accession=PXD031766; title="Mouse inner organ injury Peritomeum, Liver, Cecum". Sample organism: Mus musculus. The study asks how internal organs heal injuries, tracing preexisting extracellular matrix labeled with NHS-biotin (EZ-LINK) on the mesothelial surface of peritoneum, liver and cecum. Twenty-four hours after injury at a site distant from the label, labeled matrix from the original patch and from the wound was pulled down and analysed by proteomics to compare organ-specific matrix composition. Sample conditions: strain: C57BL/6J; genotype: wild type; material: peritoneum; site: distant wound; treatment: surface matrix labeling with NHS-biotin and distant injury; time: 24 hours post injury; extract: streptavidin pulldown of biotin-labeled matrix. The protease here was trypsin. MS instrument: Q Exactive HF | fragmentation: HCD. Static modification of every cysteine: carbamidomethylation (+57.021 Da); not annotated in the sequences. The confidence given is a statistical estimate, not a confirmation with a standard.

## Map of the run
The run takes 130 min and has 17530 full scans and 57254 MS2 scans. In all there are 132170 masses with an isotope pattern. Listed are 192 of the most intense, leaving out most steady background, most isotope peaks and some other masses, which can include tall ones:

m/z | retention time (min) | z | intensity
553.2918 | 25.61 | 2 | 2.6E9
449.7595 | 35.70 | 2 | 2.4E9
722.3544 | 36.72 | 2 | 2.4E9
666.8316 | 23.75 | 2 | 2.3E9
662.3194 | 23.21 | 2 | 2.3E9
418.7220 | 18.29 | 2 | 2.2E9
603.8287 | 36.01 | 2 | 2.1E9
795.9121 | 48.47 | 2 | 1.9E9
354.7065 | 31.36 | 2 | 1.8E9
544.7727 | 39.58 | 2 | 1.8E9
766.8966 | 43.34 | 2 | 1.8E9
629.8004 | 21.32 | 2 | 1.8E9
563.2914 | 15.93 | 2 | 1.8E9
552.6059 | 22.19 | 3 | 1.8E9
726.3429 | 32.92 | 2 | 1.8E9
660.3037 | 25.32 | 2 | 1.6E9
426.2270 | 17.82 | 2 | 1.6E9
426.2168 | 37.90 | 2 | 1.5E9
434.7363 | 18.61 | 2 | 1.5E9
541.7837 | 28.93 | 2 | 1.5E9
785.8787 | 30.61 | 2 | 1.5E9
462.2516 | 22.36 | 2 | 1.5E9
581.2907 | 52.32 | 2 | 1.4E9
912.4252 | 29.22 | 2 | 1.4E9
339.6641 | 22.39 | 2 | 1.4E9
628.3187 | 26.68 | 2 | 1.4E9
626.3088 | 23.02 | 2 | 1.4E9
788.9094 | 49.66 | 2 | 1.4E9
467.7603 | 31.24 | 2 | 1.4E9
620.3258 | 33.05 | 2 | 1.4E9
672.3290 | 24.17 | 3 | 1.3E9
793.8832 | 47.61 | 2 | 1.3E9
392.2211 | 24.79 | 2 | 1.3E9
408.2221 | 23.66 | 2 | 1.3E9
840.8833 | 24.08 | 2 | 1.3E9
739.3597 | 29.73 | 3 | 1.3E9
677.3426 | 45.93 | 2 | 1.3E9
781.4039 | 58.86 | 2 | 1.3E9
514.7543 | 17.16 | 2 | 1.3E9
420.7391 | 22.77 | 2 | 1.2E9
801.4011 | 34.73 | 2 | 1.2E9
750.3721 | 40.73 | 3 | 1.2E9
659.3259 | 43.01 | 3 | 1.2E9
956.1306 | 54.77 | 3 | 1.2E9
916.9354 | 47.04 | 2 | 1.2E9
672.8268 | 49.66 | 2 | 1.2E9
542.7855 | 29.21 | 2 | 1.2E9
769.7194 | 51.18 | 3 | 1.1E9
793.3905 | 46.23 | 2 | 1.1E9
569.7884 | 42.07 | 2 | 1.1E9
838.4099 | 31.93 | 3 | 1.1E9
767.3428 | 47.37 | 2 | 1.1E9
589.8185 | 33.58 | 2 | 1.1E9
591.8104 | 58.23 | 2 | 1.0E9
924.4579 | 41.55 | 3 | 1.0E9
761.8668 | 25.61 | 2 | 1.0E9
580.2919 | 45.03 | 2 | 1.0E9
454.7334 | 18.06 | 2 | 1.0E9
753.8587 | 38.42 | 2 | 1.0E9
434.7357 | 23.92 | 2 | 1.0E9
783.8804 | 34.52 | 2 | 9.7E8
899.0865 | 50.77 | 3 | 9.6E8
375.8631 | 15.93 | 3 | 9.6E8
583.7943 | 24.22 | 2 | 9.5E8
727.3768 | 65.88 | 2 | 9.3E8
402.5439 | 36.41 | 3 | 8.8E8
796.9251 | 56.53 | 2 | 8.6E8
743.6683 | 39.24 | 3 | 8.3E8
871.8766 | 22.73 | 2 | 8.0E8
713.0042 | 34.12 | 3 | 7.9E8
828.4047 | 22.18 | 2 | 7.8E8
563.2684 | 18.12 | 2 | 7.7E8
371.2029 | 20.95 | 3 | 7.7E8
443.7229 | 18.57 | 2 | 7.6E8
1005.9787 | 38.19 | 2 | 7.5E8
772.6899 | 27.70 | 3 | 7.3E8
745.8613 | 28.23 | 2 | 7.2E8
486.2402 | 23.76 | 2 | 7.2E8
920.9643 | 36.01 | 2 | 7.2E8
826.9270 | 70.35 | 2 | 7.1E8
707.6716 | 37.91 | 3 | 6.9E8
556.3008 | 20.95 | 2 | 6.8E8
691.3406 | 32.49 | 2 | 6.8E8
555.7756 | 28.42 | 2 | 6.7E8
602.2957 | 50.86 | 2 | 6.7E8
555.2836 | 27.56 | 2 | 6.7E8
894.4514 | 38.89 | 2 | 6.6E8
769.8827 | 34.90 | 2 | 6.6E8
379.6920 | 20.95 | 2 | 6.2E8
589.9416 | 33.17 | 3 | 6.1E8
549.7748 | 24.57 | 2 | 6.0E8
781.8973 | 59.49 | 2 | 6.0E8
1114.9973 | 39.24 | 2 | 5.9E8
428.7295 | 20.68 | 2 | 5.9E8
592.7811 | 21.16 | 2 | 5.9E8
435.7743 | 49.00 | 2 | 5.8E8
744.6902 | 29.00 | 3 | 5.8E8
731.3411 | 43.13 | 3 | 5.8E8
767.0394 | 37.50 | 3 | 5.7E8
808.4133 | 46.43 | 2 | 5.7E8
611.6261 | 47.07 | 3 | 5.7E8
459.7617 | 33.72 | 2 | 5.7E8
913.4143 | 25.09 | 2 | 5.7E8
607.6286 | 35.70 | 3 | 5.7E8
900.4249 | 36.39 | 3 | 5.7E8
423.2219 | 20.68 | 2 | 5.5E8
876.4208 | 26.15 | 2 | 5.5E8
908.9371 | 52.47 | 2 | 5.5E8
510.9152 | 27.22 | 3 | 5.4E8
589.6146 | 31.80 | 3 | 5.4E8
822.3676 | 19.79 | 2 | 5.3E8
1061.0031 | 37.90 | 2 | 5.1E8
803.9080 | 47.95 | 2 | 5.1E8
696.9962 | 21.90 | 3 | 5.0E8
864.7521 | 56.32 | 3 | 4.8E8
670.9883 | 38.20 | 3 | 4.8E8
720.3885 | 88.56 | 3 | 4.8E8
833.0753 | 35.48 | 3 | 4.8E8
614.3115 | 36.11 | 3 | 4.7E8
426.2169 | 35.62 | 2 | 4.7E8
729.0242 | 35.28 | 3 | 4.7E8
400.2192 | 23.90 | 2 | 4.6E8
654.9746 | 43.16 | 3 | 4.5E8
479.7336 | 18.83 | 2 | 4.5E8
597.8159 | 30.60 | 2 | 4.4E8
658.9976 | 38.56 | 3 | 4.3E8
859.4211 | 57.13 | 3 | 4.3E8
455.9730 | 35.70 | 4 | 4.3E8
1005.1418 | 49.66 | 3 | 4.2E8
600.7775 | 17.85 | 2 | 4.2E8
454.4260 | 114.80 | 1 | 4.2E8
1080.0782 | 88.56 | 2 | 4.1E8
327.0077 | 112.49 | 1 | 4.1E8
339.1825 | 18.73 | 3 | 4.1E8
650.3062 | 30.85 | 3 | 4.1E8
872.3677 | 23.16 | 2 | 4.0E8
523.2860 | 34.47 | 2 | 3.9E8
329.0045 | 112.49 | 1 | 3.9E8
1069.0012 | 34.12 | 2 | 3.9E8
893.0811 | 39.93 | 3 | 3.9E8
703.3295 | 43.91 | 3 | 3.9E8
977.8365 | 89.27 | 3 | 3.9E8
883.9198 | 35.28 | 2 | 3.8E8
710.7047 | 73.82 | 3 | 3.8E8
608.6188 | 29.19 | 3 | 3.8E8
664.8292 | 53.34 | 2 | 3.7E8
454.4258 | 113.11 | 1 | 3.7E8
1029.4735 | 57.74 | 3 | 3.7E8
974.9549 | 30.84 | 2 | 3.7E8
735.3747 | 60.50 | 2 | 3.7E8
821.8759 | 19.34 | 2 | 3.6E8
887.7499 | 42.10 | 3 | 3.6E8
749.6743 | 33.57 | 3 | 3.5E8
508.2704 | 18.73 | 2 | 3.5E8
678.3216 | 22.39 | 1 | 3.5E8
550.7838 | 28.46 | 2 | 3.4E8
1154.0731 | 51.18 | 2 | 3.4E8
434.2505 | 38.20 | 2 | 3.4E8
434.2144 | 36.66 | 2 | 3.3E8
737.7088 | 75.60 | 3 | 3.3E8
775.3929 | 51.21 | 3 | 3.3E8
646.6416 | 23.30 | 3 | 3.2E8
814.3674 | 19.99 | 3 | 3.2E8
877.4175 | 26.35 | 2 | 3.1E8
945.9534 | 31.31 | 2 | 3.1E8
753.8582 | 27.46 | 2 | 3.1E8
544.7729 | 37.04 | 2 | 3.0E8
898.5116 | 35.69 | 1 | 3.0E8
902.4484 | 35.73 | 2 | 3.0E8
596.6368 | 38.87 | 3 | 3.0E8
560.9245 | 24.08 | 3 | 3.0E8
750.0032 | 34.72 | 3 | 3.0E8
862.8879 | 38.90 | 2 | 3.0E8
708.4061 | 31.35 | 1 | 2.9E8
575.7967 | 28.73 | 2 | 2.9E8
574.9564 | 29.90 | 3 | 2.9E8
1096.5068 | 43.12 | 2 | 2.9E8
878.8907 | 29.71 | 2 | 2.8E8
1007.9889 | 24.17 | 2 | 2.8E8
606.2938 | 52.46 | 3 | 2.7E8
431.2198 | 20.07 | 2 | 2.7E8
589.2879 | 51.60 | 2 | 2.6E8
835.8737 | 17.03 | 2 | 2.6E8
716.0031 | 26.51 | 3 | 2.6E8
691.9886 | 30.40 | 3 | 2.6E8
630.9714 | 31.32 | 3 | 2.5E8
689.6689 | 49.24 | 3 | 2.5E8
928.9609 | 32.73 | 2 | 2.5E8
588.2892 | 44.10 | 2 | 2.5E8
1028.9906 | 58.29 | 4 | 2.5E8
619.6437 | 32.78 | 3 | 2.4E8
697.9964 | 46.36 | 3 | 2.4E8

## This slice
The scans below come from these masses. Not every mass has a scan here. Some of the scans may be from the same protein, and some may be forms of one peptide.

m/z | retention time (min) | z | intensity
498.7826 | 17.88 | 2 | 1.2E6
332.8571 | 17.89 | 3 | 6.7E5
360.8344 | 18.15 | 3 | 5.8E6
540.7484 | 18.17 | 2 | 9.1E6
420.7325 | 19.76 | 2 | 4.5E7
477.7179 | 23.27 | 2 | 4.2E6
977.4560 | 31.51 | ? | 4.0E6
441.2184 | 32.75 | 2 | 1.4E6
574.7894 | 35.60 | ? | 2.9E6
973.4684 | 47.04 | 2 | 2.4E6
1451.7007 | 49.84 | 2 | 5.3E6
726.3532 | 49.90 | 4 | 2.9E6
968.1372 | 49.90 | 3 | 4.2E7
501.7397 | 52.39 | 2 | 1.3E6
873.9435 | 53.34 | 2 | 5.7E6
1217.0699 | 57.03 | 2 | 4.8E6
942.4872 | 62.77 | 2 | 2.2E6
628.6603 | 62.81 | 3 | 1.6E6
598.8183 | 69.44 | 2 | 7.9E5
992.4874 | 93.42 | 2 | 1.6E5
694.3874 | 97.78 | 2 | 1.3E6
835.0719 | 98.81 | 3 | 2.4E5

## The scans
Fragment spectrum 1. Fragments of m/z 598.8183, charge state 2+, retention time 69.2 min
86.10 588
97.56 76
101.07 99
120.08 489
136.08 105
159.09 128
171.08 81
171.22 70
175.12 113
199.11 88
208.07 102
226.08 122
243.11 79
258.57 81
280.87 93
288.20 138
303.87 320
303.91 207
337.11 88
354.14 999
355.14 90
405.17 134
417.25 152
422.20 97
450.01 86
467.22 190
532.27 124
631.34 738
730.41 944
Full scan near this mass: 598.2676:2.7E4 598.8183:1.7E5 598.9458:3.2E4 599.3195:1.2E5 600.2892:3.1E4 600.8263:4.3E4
Match: (-17.03)-QNQIVVDEIR
ID confidence: 0.99
Ion assignments: 175.12 (y_1); 288.20 (y_2); 417.25 (y_3); 532.27 (y_4); 631.34 (y_5); 730.41 (y_6); 226.08 (b_2); 354.14 (b_3); 467.22 (b_4); 208.07 (b_2-H2O); 337.11 (b_3-NH3); 243.11 (int. NQ); 86.10 (imm(L/I)); 101.07 (imm(Q))

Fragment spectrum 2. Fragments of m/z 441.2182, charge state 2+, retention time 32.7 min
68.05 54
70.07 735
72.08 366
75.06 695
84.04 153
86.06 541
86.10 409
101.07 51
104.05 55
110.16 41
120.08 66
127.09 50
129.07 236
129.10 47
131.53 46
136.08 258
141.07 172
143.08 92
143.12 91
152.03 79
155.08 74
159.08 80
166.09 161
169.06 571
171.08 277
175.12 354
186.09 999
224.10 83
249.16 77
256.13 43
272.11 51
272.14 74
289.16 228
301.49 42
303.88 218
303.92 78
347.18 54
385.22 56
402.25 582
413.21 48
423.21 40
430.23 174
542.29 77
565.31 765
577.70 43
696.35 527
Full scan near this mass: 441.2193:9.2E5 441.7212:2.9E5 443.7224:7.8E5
Match: GQMYLNR
ID confidence: 0.99
Ion assignments: 175.12 (y_1); 289.16 (y_2); 402.25 (y_3); 565.31 (y_4); 696.35 (y_5); 186.09 (b_2); 272.14 (y_2-NH3); 385.22 (y_3-NH3); 169.06 (b_2-NH3); 84.04 (imm(Q-NH3)); 86.10 (imm(L/I)); 101.07 (imm(Q)); 104.05 (imm(M)); 136.08 (imm(Y))

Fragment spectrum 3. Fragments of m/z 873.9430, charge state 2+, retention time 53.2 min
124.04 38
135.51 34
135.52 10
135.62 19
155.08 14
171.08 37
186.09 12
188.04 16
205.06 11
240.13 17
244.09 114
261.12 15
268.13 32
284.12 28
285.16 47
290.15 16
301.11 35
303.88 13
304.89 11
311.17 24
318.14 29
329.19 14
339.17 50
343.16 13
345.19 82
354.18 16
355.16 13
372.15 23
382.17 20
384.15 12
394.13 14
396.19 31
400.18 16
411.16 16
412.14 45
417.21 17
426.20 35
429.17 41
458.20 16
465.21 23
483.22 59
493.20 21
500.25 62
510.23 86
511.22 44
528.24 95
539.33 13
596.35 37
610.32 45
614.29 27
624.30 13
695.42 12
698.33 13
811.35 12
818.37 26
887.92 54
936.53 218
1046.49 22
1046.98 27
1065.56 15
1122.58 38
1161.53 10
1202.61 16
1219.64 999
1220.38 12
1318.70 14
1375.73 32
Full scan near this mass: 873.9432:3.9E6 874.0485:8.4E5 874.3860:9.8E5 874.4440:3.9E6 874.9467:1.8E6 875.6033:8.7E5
Match: AGDQGVPGEP(+15.99)GAVGPLGPR
ID confidence: 0.70
Ion assignments: 329.19 (y_3); 539.33 (y_5); 596.35 (y_6); 695.42 (y_7); 936.53 (y_10); 1065.56 (y_11); 1122.58 (y_12); 1219.64 (y_13); 610.32 (y_13++); 1318.70 (y_14); 1375.73 (y_15); 244.09 (b_3); 372.15 (b_4); 429.17 (b_5); 528.24 (b_6); 811.35 (b_9); 1202.61 (y_13-NH3); 411.16 (b_5-H2O); 412.14 (b_5-NH3); 510.23 (b_6-H2O); 511.22 (b_6-NH3); 500.25 (a_6); 155.08 (int. PG); 171.08 (int. P(+15.99)G); 186.09 (int. QG); 284.12 (int. PGE); 285.16 (int. QGV); 301.11 (int. GDQ); 311.17 (int. GVPG); 400.18 (int. DQGV)

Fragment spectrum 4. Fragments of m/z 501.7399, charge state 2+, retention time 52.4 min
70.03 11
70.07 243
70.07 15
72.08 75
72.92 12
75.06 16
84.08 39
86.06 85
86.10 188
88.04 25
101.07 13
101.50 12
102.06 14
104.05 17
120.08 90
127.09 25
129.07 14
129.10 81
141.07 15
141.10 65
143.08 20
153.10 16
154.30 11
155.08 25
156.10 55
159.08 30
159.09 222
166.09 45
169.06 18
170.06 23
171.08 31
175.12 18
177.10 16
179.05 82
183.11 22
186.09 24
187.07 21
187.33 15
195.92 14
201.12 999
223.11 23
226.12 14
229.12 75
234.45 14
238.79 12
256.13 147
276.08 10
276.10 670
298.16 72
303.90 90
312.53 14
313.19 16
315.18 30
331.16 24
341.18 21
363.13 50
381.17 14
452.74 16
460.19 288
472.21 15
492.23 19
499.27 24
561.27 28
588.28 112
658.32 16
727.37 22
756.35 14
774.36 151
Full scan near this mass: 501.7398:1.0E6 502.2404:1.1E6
Match: DIWKPSPC
ID confidence: 0.99
Ion assignments: 179.05 (y_1); 276.10 (y_2); 363.13 (y_3); 460.19 (y_4); 588.28 (y_5); 774.36 (y_6); 229.12 (b_2); 756.35 (y_6-H2O); 88.04 (a_1); 201.12 (a_2); 313.19 (int. KPS); 315.18 (int. WK); 70.07 (imm(P)); 84.08 (imm(K-NH3)); 86.10 (imm(L/I)); 159.09 (imm(W))

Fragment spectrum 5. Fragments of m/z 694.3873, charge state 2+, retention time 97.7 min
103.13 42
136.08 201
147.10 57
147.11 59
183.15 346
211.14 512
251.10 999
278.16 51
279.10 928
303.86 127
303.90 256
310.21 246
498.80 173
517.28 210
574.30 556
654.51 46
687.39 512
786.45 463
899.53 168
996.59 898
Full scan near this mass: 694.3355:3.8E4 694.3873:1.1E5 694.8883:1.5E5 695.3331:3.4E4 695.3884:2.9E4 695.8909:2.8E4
Match: DYLPLVLGPAAMK
ID confidence: 0.99
Ion assignments: 147.11 (y_1); 278.16 (y_2); 517.28 (y_5); 574.30 (y_6); 687.39 (y_7); 786.45 (y_8); 899.53 (y_9); 996.59 (y_10); 498.80 (y_10++); 279.10 (b_2); 251.10 (a_2); 183.15 (int. LP-CO); 211.14 (int. LP); 310.21 (int. PLV); 136.08 (imm(Y))

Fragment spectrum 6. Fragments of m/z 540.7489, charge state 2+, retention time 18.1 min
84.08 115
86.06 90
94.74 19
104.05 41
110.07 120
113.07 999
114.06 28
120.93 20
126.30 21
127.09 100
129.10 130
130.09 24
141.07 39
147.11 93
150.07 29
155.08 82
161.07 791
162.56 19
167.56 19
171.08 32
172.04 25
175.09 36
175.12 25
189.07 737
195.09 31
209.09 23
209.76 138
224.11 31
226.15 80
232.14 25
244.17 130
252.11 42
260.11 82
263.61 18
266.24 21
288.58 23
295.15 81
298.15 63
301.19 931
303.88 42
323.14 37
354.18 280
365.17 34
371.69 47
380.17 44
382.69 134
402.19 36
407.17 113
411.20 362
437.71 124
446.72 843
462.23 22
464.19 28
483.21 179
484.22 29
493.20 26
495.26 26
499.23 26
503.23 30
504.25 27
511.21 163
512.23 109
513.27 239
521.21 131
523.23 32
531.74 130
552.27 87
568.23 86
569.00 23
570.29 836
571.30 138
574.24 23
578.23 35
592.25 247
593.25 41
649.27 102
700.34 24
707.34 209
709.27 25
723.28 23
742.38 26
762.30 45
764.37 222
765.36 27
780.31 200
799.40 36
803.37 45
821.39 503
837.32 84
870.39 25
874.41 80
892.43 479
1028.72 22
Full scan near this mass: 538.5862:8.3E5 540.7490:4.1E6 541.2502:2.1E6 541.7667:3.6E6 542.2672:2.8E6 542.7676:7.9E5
Match: GMAGGHGPDGPK
ID confidence: 0.99
Ion assignments: 147.11 (y_1); 244.17 (y_2); 301.19 (y_3); 513.27 (y_5); 570.29 (y_6); 707.34 (y_7); 354.18 (y_7++); 764.37 (y_8); 382.69 (y_8++); 821.39 (y_9); 411.20 (y_9++); 892.43 (y_10); 446.72 (y_10++); 512.23 (y_11++); 189.07 (b_2); 260.11 (b_3); 511.21 (b_6); 568.23 (b_7); 780.31 (b_9); 129.10 (y_1-H2O); 130.09 (y_1-NH3); 226.15 (y_2-H2O); 495.26 (y_5-H2O); 552.27 (y_6-H2O); 803.37 (y_9-H2O); 402.19 (y_9-H2O++); 874.41 (y_10-H2O); 437.71 (y_10-H2O++); 503.23 (y_11-H2O++); 493.20 (b_6-H2O); 762.30 (b_9-H2O); 161.07 (a_2); 483.21 (a_6); 531.74 (prec-H2O++); 127.09 (int. GP-CO); 155.08 (int. GP); 195.09 (int. GH); 252.11 (int. GGH); 323.14 (int. AGGH); 407.17 (int. HGPD); 84.08 (imm(K-NH3)); 104.05 (imm(M)); 110.07 (imm(H))

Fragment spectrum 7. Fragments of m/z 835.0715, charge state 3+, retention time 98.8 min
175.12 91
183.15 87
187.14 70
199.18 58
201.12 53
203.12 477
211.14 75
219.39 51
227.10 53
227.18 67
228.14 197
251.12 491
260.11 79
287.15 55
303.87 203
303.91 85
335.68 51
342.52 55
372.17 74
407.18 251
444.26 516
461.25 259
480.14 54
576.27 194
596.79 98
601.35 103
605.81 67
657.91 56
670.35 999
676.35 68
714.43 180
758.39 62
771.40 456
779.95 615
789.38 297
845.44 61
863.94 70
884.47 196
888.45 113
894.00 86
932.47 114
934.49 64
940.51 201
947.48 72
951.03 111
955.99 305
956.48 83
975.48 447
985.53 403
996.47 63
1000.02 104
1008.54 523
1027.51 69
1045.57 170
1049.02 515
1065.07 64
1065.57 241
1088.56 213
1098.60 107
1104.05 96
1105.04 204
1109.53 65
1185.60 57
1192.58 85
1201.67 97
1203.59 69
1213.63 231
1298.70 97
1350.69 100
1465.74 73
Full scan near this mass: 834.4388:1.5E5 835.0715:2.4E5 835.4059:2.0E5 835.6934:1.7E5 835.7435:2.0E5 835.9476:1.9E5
Match: FMQWGQFLDHDITLTPEPATR
ID confidence: 0.99
Ion assignments: 175.12 (y_1); 444.26 (y_4); 287.15 (y_5++); 670.35 (y_6); 335.68 (y_6++); 771.40 (y_7); 884.47 (y_8); 985.53 (y_9); 1098.60 (y_10); 1213.63 (y_11); 1350.69 (y_12); 1465.74 (y_13); 955.99 (y_17++); 1049.02 (y_18++); 407.18 (b_3); 947.48 (y_17-NH3++); 1104.05 (y_19-H2O++); 251.12 (a_2); 227.10 (int. PE); 260.11 (int. MQ); 372.17 (int. QWG)

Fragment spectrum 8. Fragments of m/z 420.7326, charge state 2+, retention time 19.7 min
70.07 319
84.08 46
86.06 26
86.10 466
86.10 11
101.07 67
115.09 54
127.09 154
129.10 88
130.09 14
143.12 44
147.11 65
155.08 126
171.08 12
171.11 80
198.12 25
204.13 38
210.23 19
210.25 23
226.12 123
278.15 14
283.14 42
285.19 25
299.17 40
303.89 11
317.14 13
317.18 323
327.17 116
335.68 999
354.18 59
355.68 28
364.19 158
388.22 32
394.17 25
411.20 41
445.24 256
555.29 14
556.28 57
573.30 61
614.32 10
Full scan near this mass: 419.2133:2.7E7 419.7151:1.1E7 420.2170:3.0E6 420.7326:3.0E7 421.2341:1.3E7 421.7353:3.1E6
Match: LGPQGAP(+15.99)GK
ID confidence: 0.45
Not ruled out: IGPQGAP(+15.99)GK - 0.45
I/L variants: identical fragment masses.
Ion assignments for the first candidate: 147.11 (y_1); 204.13 (y_2); 317.18 (y_3); 388.22 (y_4); 445.24 (y_5); 573.30 (y_6); 335.68 (y_7++); 364.19 (y_8++); 171.11 (b_2); 129.10 (y_1-H2O); 130.09 (y_1-NH3); 299.17 (y_3-H2O); 556.28 (y_6-NH3); 327.17 (y_7-NH3++); 355.68 (y_8-NH3++); 143.12 (a_2); 127.09 (int. GP-CO); 155.08 (int. GP); 171.08 (int. P(+15.99)G); 198.12 (int. PQ-CO); 226.12 (int. PQ); 283.14 (int. GPQ); 354.18 (int. PQGA); 70.07 (imm(P)); 84.08 (imm(K-NH3)); 86.10 (imm(L/I)); 101.07 (imm(Q))

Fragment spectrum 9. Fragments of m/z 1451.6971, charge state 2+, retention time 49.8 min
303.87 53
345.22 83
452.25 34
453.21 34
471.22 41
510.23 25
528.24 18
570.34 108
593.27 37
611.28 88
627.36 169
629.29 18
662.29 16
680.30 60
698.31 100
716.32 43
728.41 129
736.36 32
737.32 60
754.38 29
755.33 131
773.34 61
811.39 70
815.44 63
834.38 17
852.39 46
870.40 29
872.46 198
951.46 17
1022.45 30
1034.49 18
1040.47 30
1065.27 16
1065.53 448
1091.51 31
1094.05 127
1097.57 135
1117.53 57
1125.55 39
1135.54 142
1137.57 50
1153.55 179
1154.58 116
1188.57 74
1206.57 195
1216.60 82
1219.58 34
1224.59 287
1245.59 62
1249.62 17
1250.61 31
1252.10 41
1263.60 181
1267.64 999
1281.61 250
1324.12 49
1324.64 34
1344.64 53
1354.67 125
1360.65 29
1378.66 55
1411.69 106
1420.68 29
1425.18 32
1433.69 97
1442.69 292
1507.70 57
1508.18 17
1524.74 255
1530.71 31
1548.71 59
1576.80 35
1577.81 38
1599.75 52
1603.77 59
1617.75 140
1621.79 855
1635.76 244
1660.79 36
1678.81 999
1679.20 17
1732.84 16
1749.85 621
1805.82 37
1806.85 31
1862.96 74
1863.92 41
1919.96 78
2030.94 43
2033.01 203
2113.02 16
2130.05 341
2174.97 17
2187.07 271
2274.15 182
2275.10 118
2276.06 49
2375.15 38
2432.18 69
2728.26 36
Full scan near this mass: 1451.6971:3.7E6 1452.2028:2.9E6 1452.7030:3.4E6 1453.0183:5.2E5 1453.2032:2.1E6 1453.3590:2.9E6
Match: GPTGSAGTSGPP(+15.99)GLAGPP(+15.99)GSP(+15.99)GPQGSTGPQGIR
ID confidence: 0.90
Ion assignments: 345.22 (y_3); 570.34 (y_5); 627.36 (y_6); 728.41 (y_7); 815.44 (y_8); 872.46 (y_9); 1097.57 (y_11); 1154.58 (y_12); 1267.64 (y_13); 1354.67 (y_14); 1411.69 (y_15); 1524.74 (y_16); 1621.79 (y_17); 811.39 (y_17++); 1678.81 (y_18); 1749.85 (y_19); 1919.96 (y_21); 2033.01 (y_22); 2130.05 (y_23); 1065.53 (y_23++); 2187.07 (y_24); 1094.05 (y_24++); 1137.57 (y_25++); 2375.15 (y_26); 2432.18 (y_27); 1216.60 (y_27++); 1252.10 (y_28++); 1324.12 (y_30++); 471.22 (b_6); 528.24 (b_7); 629.29 (b_8); 716.32 (b_9); 773.34 (b_10); 870.40 (b_11); 1040.47 (b_13); 1153.55 (b_14); 1224.59 (b_15); 1281.61 (b_16); 1378.66 (b_17); 1548.71 (b_19); 1635.76 (b_20); 1805.82 (b_22); 2030.94 (b_24); 2174.97 (b_26); 2276.06 (b_27); 2728.26 (b_32); 1249.62 (y_13-H2O); 1250.61 (y_13-NH3); 1507.70 (y_16-NH3); 1603.77 (y_17-H2O); 1660.79 (y_18-H2O); 1732.84 (y_19-NH3); 2113.02 (y_23-NH3); 453.21 (b_6-H2O); 510.23 (b_7-H2O); 611.28 (b_8-H2O); 698.31 (b_9-H2O); 755.33 (b_10-H2O); 852.39 (b_11-H2O); 1022.45 (b_13-H2O); 1135.54 (b_14-H2O); 1206.57 (b_15-H2O); 1263.60 (b_16-H2O); 1360.65 (b_17-H2O); 1530.71 (b_19-H2O); 1617.75 (b_20-H2O); 1125.55 (a_14); 1442.69 (prec-H2O++); 452.25 (int. PP(+15.99)GLA)

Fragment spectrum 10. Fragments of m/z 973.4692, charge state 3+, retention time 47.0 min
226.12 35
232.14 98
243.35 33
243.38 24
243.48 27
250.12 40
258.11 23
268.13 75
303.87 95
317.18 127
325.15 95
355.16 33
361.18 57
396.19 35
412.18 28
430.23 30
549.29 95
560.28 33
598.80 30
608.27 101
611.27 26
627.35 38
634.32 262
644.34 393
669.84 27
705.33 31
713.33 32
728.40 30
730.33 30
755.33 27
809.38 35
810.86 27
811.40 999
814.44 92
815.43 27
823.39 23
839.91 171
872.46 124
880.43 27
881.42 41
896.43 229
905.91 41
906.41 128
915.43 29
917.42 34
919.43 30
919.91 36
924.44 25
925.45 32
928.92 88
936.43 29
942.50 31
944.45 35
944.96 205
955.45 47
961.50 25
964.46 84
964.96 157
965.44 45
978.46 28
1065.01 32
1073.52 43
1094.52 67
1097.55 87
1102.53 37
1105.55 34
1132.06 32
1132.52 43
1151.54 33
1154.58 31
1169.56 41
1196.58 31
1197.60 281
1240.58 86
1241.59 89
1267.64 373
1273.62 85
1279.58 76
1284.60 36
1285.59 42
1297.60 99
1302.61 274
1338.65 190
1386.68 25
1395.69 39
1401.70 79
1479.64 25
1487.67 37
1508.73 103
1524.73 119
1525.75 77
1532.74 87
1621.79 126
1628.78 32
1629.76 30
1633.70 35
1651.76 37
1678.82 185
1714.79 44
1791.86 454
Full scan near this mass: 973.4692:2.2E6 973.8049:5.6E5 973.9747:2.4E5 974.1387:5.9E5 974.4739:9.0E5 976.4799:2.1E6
Match: GPTGSAGTSGP(+15.99)P(+15.99)GLAGPP(+15.99)GSP(+15.99)GPQGSTGPQGIR
ID confidence: 0.35
Ion assignments: 627.35 (y_6); 728.40 (y_7); 815.43 (y_8); 872.46 (y_9); 1097.55 (y_11); 549.29 (y_11++); 1154.58 (y_12); 1267.64 (y_13); 634.32 (y_13++); 1524.73 (y_16); 1621.79 (y_17); 811.40 (y_17++); 1678.82 (y_18); 839.91 (y_18++); 1073.52 (y_23++); 1169.56 (b_14); 1240.58 (b_15); 1297.60 (b_16); 1651.76 (b_20); 1065.01 (y_23-NH3++); 611.27 (b_8-H2O); 755.33 (b_10-H2O); 1151.54 (b_14-H2O); 1279.58 (b_16-H2O); 226.12 (int. AGP); 258.11 (int. SGP(+15.99)); 268.13 (int. GPP(+15.99)); 325.15 (int. GPP(+15.99)G); 355.16 (int. PP(+15.99)GS); 396.19 (int. P(+15.99)GPQ); 1241.59 (b_15 M+1)

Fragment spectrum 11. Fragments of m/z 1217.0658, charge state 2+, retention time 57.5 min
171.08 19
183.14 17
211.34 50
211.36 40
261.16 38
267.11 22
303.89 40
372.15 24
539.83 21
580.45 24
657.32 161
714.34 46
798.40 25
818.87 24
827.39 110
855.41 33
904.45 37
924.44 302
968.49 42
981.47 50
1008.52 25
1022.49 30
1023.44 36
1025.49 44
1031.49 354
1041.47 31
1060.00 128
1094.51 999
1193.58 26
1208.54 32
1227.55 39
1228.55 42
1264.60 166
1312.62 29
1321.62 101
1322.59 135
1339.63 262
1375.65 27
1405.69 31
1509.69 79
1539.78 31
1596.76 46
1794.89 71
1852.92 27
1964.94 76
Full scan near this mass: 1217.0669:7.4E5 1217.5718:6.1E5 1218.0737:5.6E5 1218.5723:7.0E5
Match: GEQGPP(+15.99)GPTGFQGLP(+15.99)GPP(+15.99)GPP(+15.99)GEGGK
ID confidence: 0.70
Ion assignments: 261.16 (y_3); 657.32 (y_7); 714.34 (y_8); 827.39 (y_9); 924.44 (y_10); 981.47 (y_11); 1094.51 (y_12); 1264.60 (y_14); 1596.76 (y_17); 1794.89 (y_19); 1964.94 (y_21); 1031.49 (y_22++); 1060.00 (y_23++); 372.15 (b_4); 1041.47 (b_11); 1339.63 (b_14); 1509.69 (b_16); 1375.65 (y_15-NH3); 1022.49 (y_22-H2O++); 1023.44 (b_11-H2O); 1321.62 (b_14-H2O); 1322.59 (b_14-NH3); 1208.54 (prec-NH3++); 171.08 (int. P(+15.99)G)

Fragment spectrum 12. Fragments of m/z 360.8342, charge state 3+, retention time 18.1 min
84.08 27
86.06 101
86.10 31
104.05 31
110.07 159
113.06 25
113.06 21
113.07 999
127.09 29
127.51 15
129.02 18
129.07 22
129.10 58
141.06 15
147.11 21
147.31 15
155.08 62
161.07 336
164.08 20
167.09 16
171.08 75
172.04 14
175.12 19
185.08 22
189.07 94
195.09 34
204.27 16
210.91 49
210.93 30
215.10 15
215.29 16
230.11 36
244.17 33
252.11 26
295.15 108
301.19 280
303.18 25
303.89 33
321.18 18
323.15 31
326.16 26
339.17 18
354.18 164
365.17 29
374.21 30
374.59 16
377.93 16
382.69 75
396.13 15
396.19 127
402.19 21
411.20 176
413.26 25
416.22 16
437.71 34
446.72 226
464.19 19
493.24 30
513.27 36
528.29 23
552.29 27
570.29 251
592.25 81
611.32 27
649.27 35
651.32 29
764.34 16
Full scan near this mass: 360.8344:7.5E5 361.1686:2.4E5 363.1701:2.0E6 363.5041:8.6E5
The same neutral mass as scan 6, in a different charge state and at about the same time. Shared peaks include scan 6's y_2, y_3, y_5, y_6, y_7++, y_8++, y_9++ and y_10++.
Match: GMAGGHGPDGPK
ID confidence: 0.99
Ion assignments: 147.11 (y_1); 244.17 (y_2); 301.19 (y_3); 416.22 (y_4); 513.27 (y_5); 570.29 (y_6); 354.18 (y_7++); 382.69 (y_8++); 411.20 (y_9++); 446.72 (y_10++); 189.07 (b_2); 129.10 (y_1-H2O); 402.19 (y_9-H2O++); 437.71 (y_10-H2O++); 161.07 (a_2); 127.09 (int. GP-CO); 129.07 (int. AG); 155.08 (int. GP); 167.09 (int. GH-CO); 195.09 (int. GH); 252.11 (int. GGH); 323.15 (int. AGGH); 84.08 (imm(K-NH3)); 104.05 (imm(M)); 110.07 (imm(H))

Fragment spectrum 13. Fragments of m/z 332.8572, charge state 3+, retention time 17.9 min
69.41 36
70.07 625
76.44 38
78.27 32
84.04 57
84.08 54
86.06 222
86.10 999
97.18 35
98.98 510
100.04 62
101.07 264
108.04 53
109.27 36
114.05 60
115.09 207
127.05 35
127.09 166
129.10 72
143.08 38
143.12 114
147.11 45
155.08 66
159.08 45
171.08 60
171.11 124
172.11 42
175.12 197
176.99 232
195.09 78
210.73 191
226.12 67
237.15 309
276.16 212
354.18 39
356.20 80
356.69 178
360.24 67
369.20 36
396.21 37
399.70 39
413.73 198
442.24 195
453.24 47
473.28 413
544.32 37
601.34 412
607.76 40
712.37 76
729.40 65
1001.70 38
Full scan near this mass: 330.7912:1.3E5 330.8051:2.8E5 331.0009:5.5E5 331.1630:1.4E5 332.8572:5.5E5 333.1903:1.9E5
Match: LGPQGAP(+15.99)GKR
ID confidence: 0.90
Ion assignments: 175.12 (y_1); 360.24 (y_3); 473.28 (y_4); 237.15 (y_4++); 544.32 (y_5); 601.34 (y_6); 729.40 (y_7); 413.73 (y_8++); 276.16 (y_8+++); 442.24 (y_9++); 171.11 (b_2); 453.24 (b_5); 172.11 (y_3-NH3++); 712.37 (y_7-NH3); 356.69 (y_7-NH3++); 143.12 (a_2); 127.09 (int. GP-CO); 143.08 (int. P(+15.99)G-CO); 155.08 (int. GP); 171.08 (int. P(+15.99)G); 226.12 (int. PQ); 354.18 (int. PQGA); 70.07 (imm(P)); 84.04 (imm(Q-NH3)); 84.08 (imm(K-NH3)); 86.10 (imm(L/I)); 101.07 (imm(Q))

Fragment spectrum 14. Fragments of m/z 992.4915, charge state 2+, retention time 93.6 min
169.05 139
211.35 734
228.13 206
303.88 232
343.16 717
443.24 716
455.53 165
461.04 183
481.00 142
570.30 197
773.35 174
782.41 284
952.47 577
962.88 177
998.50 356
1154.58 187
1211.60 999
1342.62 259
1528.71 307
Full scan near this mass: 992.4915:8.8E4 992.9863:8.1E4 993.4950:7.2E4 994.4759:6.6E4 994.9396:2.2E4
Match: NIDIWMGGVSEPLEPNGR
ID confidence: 0.90
Ion assignments: 443.24 (y_4); 782.41 (y_7); 998.50 (y_9); 1154.58 (y_11); 1211.60 (y_12); 1342.62 (y_13); 1528.71 (y_14); 228.13 (b_2); 343.16 (b_3); 773.35 (b_6)

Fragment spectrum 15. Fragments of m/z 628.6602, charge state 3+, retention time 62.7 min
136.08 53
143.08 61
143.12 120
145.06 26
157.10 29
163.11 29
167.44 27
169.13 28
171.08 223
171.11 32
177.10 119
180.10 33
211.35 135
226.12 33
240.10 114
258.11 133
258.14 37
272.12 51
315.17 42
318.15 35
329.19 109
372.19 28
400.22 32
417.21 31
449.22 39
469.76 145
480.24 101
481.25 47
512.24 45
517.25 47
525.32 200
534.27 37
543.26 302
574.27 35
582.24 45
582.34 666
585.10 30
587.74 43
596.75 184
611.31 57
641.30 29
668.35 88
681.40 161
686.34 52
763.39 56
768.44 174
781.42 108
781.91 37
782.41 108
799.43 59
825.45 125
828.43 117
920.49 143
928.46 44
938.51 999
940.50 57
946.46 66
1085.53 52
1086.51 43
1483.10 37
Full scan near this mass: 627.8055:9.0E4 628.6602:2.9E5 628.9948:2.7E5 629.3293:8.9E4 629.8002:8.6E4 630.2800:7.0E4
Match: SGLGSQVGLM(+15.99)P(+15.99)GSVGPVGPR
ID confidence: 0.90
Ion assignments: 329.19 (y_3); 525.32 (y_5); 582.34 (y_6); 681.40 (y_7); 768.44 (y_8); 825.45 (y_9); 938.51 (y_10); 469.76 (y_10++); 1085.53 (y_11); 543.26 (y_11++); 145.06 (b_2); 258.14 (b_3); 315.17 (b_4); 686.34 (b_8); 799.43 (b_9); 946.46 (b_10); 920.49 (y_10-H2O); 534.27 (y_11-H2O++); 512.24 (b_6-H2O); 611.31 (b_7-H2O); 781.42 (b_9-H2O); 782.41 (b_9-NH3); 928.46 (b_10-H2O); 143.08 (int. P(+15.99)G-CO); 143.12 (int. GL-CO); 157.10 (int. VG); 171.08 (int. P(+15.99)G); 171.11 (int. GL); 240.10 (int. P(+15.99)GS-H2O); 258.11 (int. P(+15.99)GS); 318.15 (int. GLM(+15.99)); 372.19 (int. GSQV); 417.21 (int. VGLM(+15.99))

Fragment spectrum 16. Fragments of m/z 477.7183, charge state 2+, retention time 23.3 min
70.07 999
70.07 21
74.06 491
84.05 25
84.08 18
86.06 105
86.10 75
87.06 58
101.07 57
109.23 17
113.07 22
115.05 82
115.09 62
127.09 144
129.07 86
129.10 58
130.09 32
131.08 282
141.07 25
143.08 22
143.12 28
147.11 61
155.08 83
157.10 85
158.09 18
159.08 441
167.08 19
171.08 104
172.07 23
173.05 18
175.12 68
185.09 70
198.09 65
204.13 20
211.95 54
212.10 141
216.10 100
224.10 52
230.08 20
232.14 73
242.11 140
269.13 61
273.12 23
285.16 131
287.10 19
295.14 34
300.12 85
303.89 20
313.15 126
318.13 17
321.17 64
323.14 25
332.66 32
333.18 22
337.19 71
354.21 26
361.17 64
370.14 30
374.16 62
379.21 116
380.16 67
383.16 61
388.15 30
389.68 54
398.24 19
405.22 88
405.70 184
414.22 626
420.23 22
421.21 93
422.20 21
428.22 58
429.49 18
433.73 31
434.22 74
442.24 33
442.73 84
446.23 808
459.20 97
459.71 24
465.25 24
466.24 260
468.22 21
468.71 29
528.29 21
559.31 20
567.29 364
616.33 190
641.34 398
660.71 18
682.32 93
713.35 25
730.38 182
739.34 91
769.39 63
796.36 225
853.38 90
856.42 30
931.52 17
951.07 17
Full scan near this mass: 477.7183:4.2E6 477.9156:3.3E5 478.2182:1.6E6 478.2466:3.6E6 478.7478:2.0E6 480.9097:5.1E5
Match: TGGGDTSFGR
ID confidence: 0.99
Ion assignments: 175.12 (y_1); 232.14 (y_2); 379.21 (y_3); 466.24 (y_4); 567.29 (y_5); 682.32 (y_6); 739.34 (y_7); 796.36 (y_8); 853.38 (y_9); 159.08 (b_2); 216.10 (b_3); 273.12 (b_4); 388.15 (b_5); 158.09 (y_1-NH3); 332.66 (y_6-H2O++); 361.17 (y_7-H2O++); 389.68 (y_8-H2O++); 141.07 (b_2-H2O); 198.09 (b_3-H2O); 370.14 (b_5-H2O); 74.06 (a_1); 131.08 (a_2); 468.71 (prec-H2O++); 172.07 (int. GGG); 230.08 (int. GGD); 287.10 (int. GGGD)

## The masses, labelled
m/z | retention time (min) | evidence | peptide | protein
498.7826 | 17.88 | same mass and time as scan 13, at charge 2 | LGPQGAP(+15.99)GKR | Col5a2
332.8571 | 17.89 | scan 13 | LGPQGAP(+15.99)GKR | Col5a2
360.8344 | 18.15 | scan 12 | GMAGGHGPDGPK | Col5a2
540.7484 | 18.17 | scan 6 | GMAGGHGPDGPK | Col5a2
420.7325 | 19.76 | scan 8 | LGPQGAP(+15.99)GK (I or L uncertain) | Col5a2 (or a close relative)
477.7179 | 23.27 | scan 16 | TGGGDTSFGR | Col5a2
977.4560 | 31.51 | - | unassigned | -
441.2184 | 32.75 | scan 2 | GQMYLNR | Col5a2
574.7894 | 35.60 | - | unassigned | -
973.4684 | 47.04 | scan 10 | GPTGSAGTSGP(+15.99)P(+15.99)GLAGPP(+15.99)GSP(+15.99)GPQGSTGPQGIR (only a guess) | Col5a2, if the peptide is right
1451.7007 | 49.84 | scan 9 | GPTGSAGTSGPP(+15.99)GLAGPP(+15.99)GSP(+15.99)GPQGSTGPQGIR | Col5a2
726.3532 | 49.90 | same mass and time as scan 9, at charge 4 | GPTGSAGTSGPP(+15.99)GLAGPP(+15.99)GSP(+15.99)GPQGSTGPQGIR | Col5a2
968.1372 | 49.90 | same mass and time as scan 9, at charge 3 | GPTGSAGTSGPP(+15.99)GLAGPP(+15.99)GSP(+15.99)GPQGSTGPQGIR | Col5a2
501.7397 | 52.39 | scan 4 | DIWKPSPC | Col5a2
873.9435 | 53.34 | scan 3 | AGDQGVPGEP(+15.99)GAVGPLGPR (uncertain) | Col5a2, if the peptide is right
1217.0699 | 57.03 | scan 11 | GEQGPP(+15.99)GPTGFQGLP(+15.99)GPP(+15.99)GPP(+15.99)GEGGK (uncertain) | Col5a2, if the peptide is right
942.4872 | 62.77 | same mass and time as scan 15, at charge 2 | SGLGSQVGLM(+15.99)P(+15.99)GSVGPVGPR | Col5a2
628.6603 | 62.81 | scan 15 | SGLGSQVGLM(+15.99)P(+15.99)GSVGPVGPR | Col5a2
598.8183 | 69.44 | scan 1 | (-17.03)-QNQIVVDEIR | Mpo
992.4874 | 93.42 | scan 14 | NIDIWMGGVSEPLEPNGR | Mpo
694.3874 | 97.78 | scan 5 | DYLPLVLGPAAMK | Mpo
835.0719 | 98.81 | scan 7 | FMQWGQFLDHDITLTPEPATR | Mpo

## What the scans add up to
- Scans 1, 5, 7 and 14: 4 peptides of Myeloperoxidase (Mpo, P11247). These scans cover residues 226-246, 435-447, 534-543 and 613-630 of its 718 residues.
- Scans 2, 4, 6, 8, 9, 12, 13, 15 and 16: 8 peptides of Collagen alpha-2(V) chain (Col5a2, Q3U962). These scans cover residues 44-58, 98-107, 200-219, 345-354, 430-462 and 730-741 of its 1497 residues. 1 of the peptides could also come from a close relative. Scans 3, 10 and 11 may belong here too.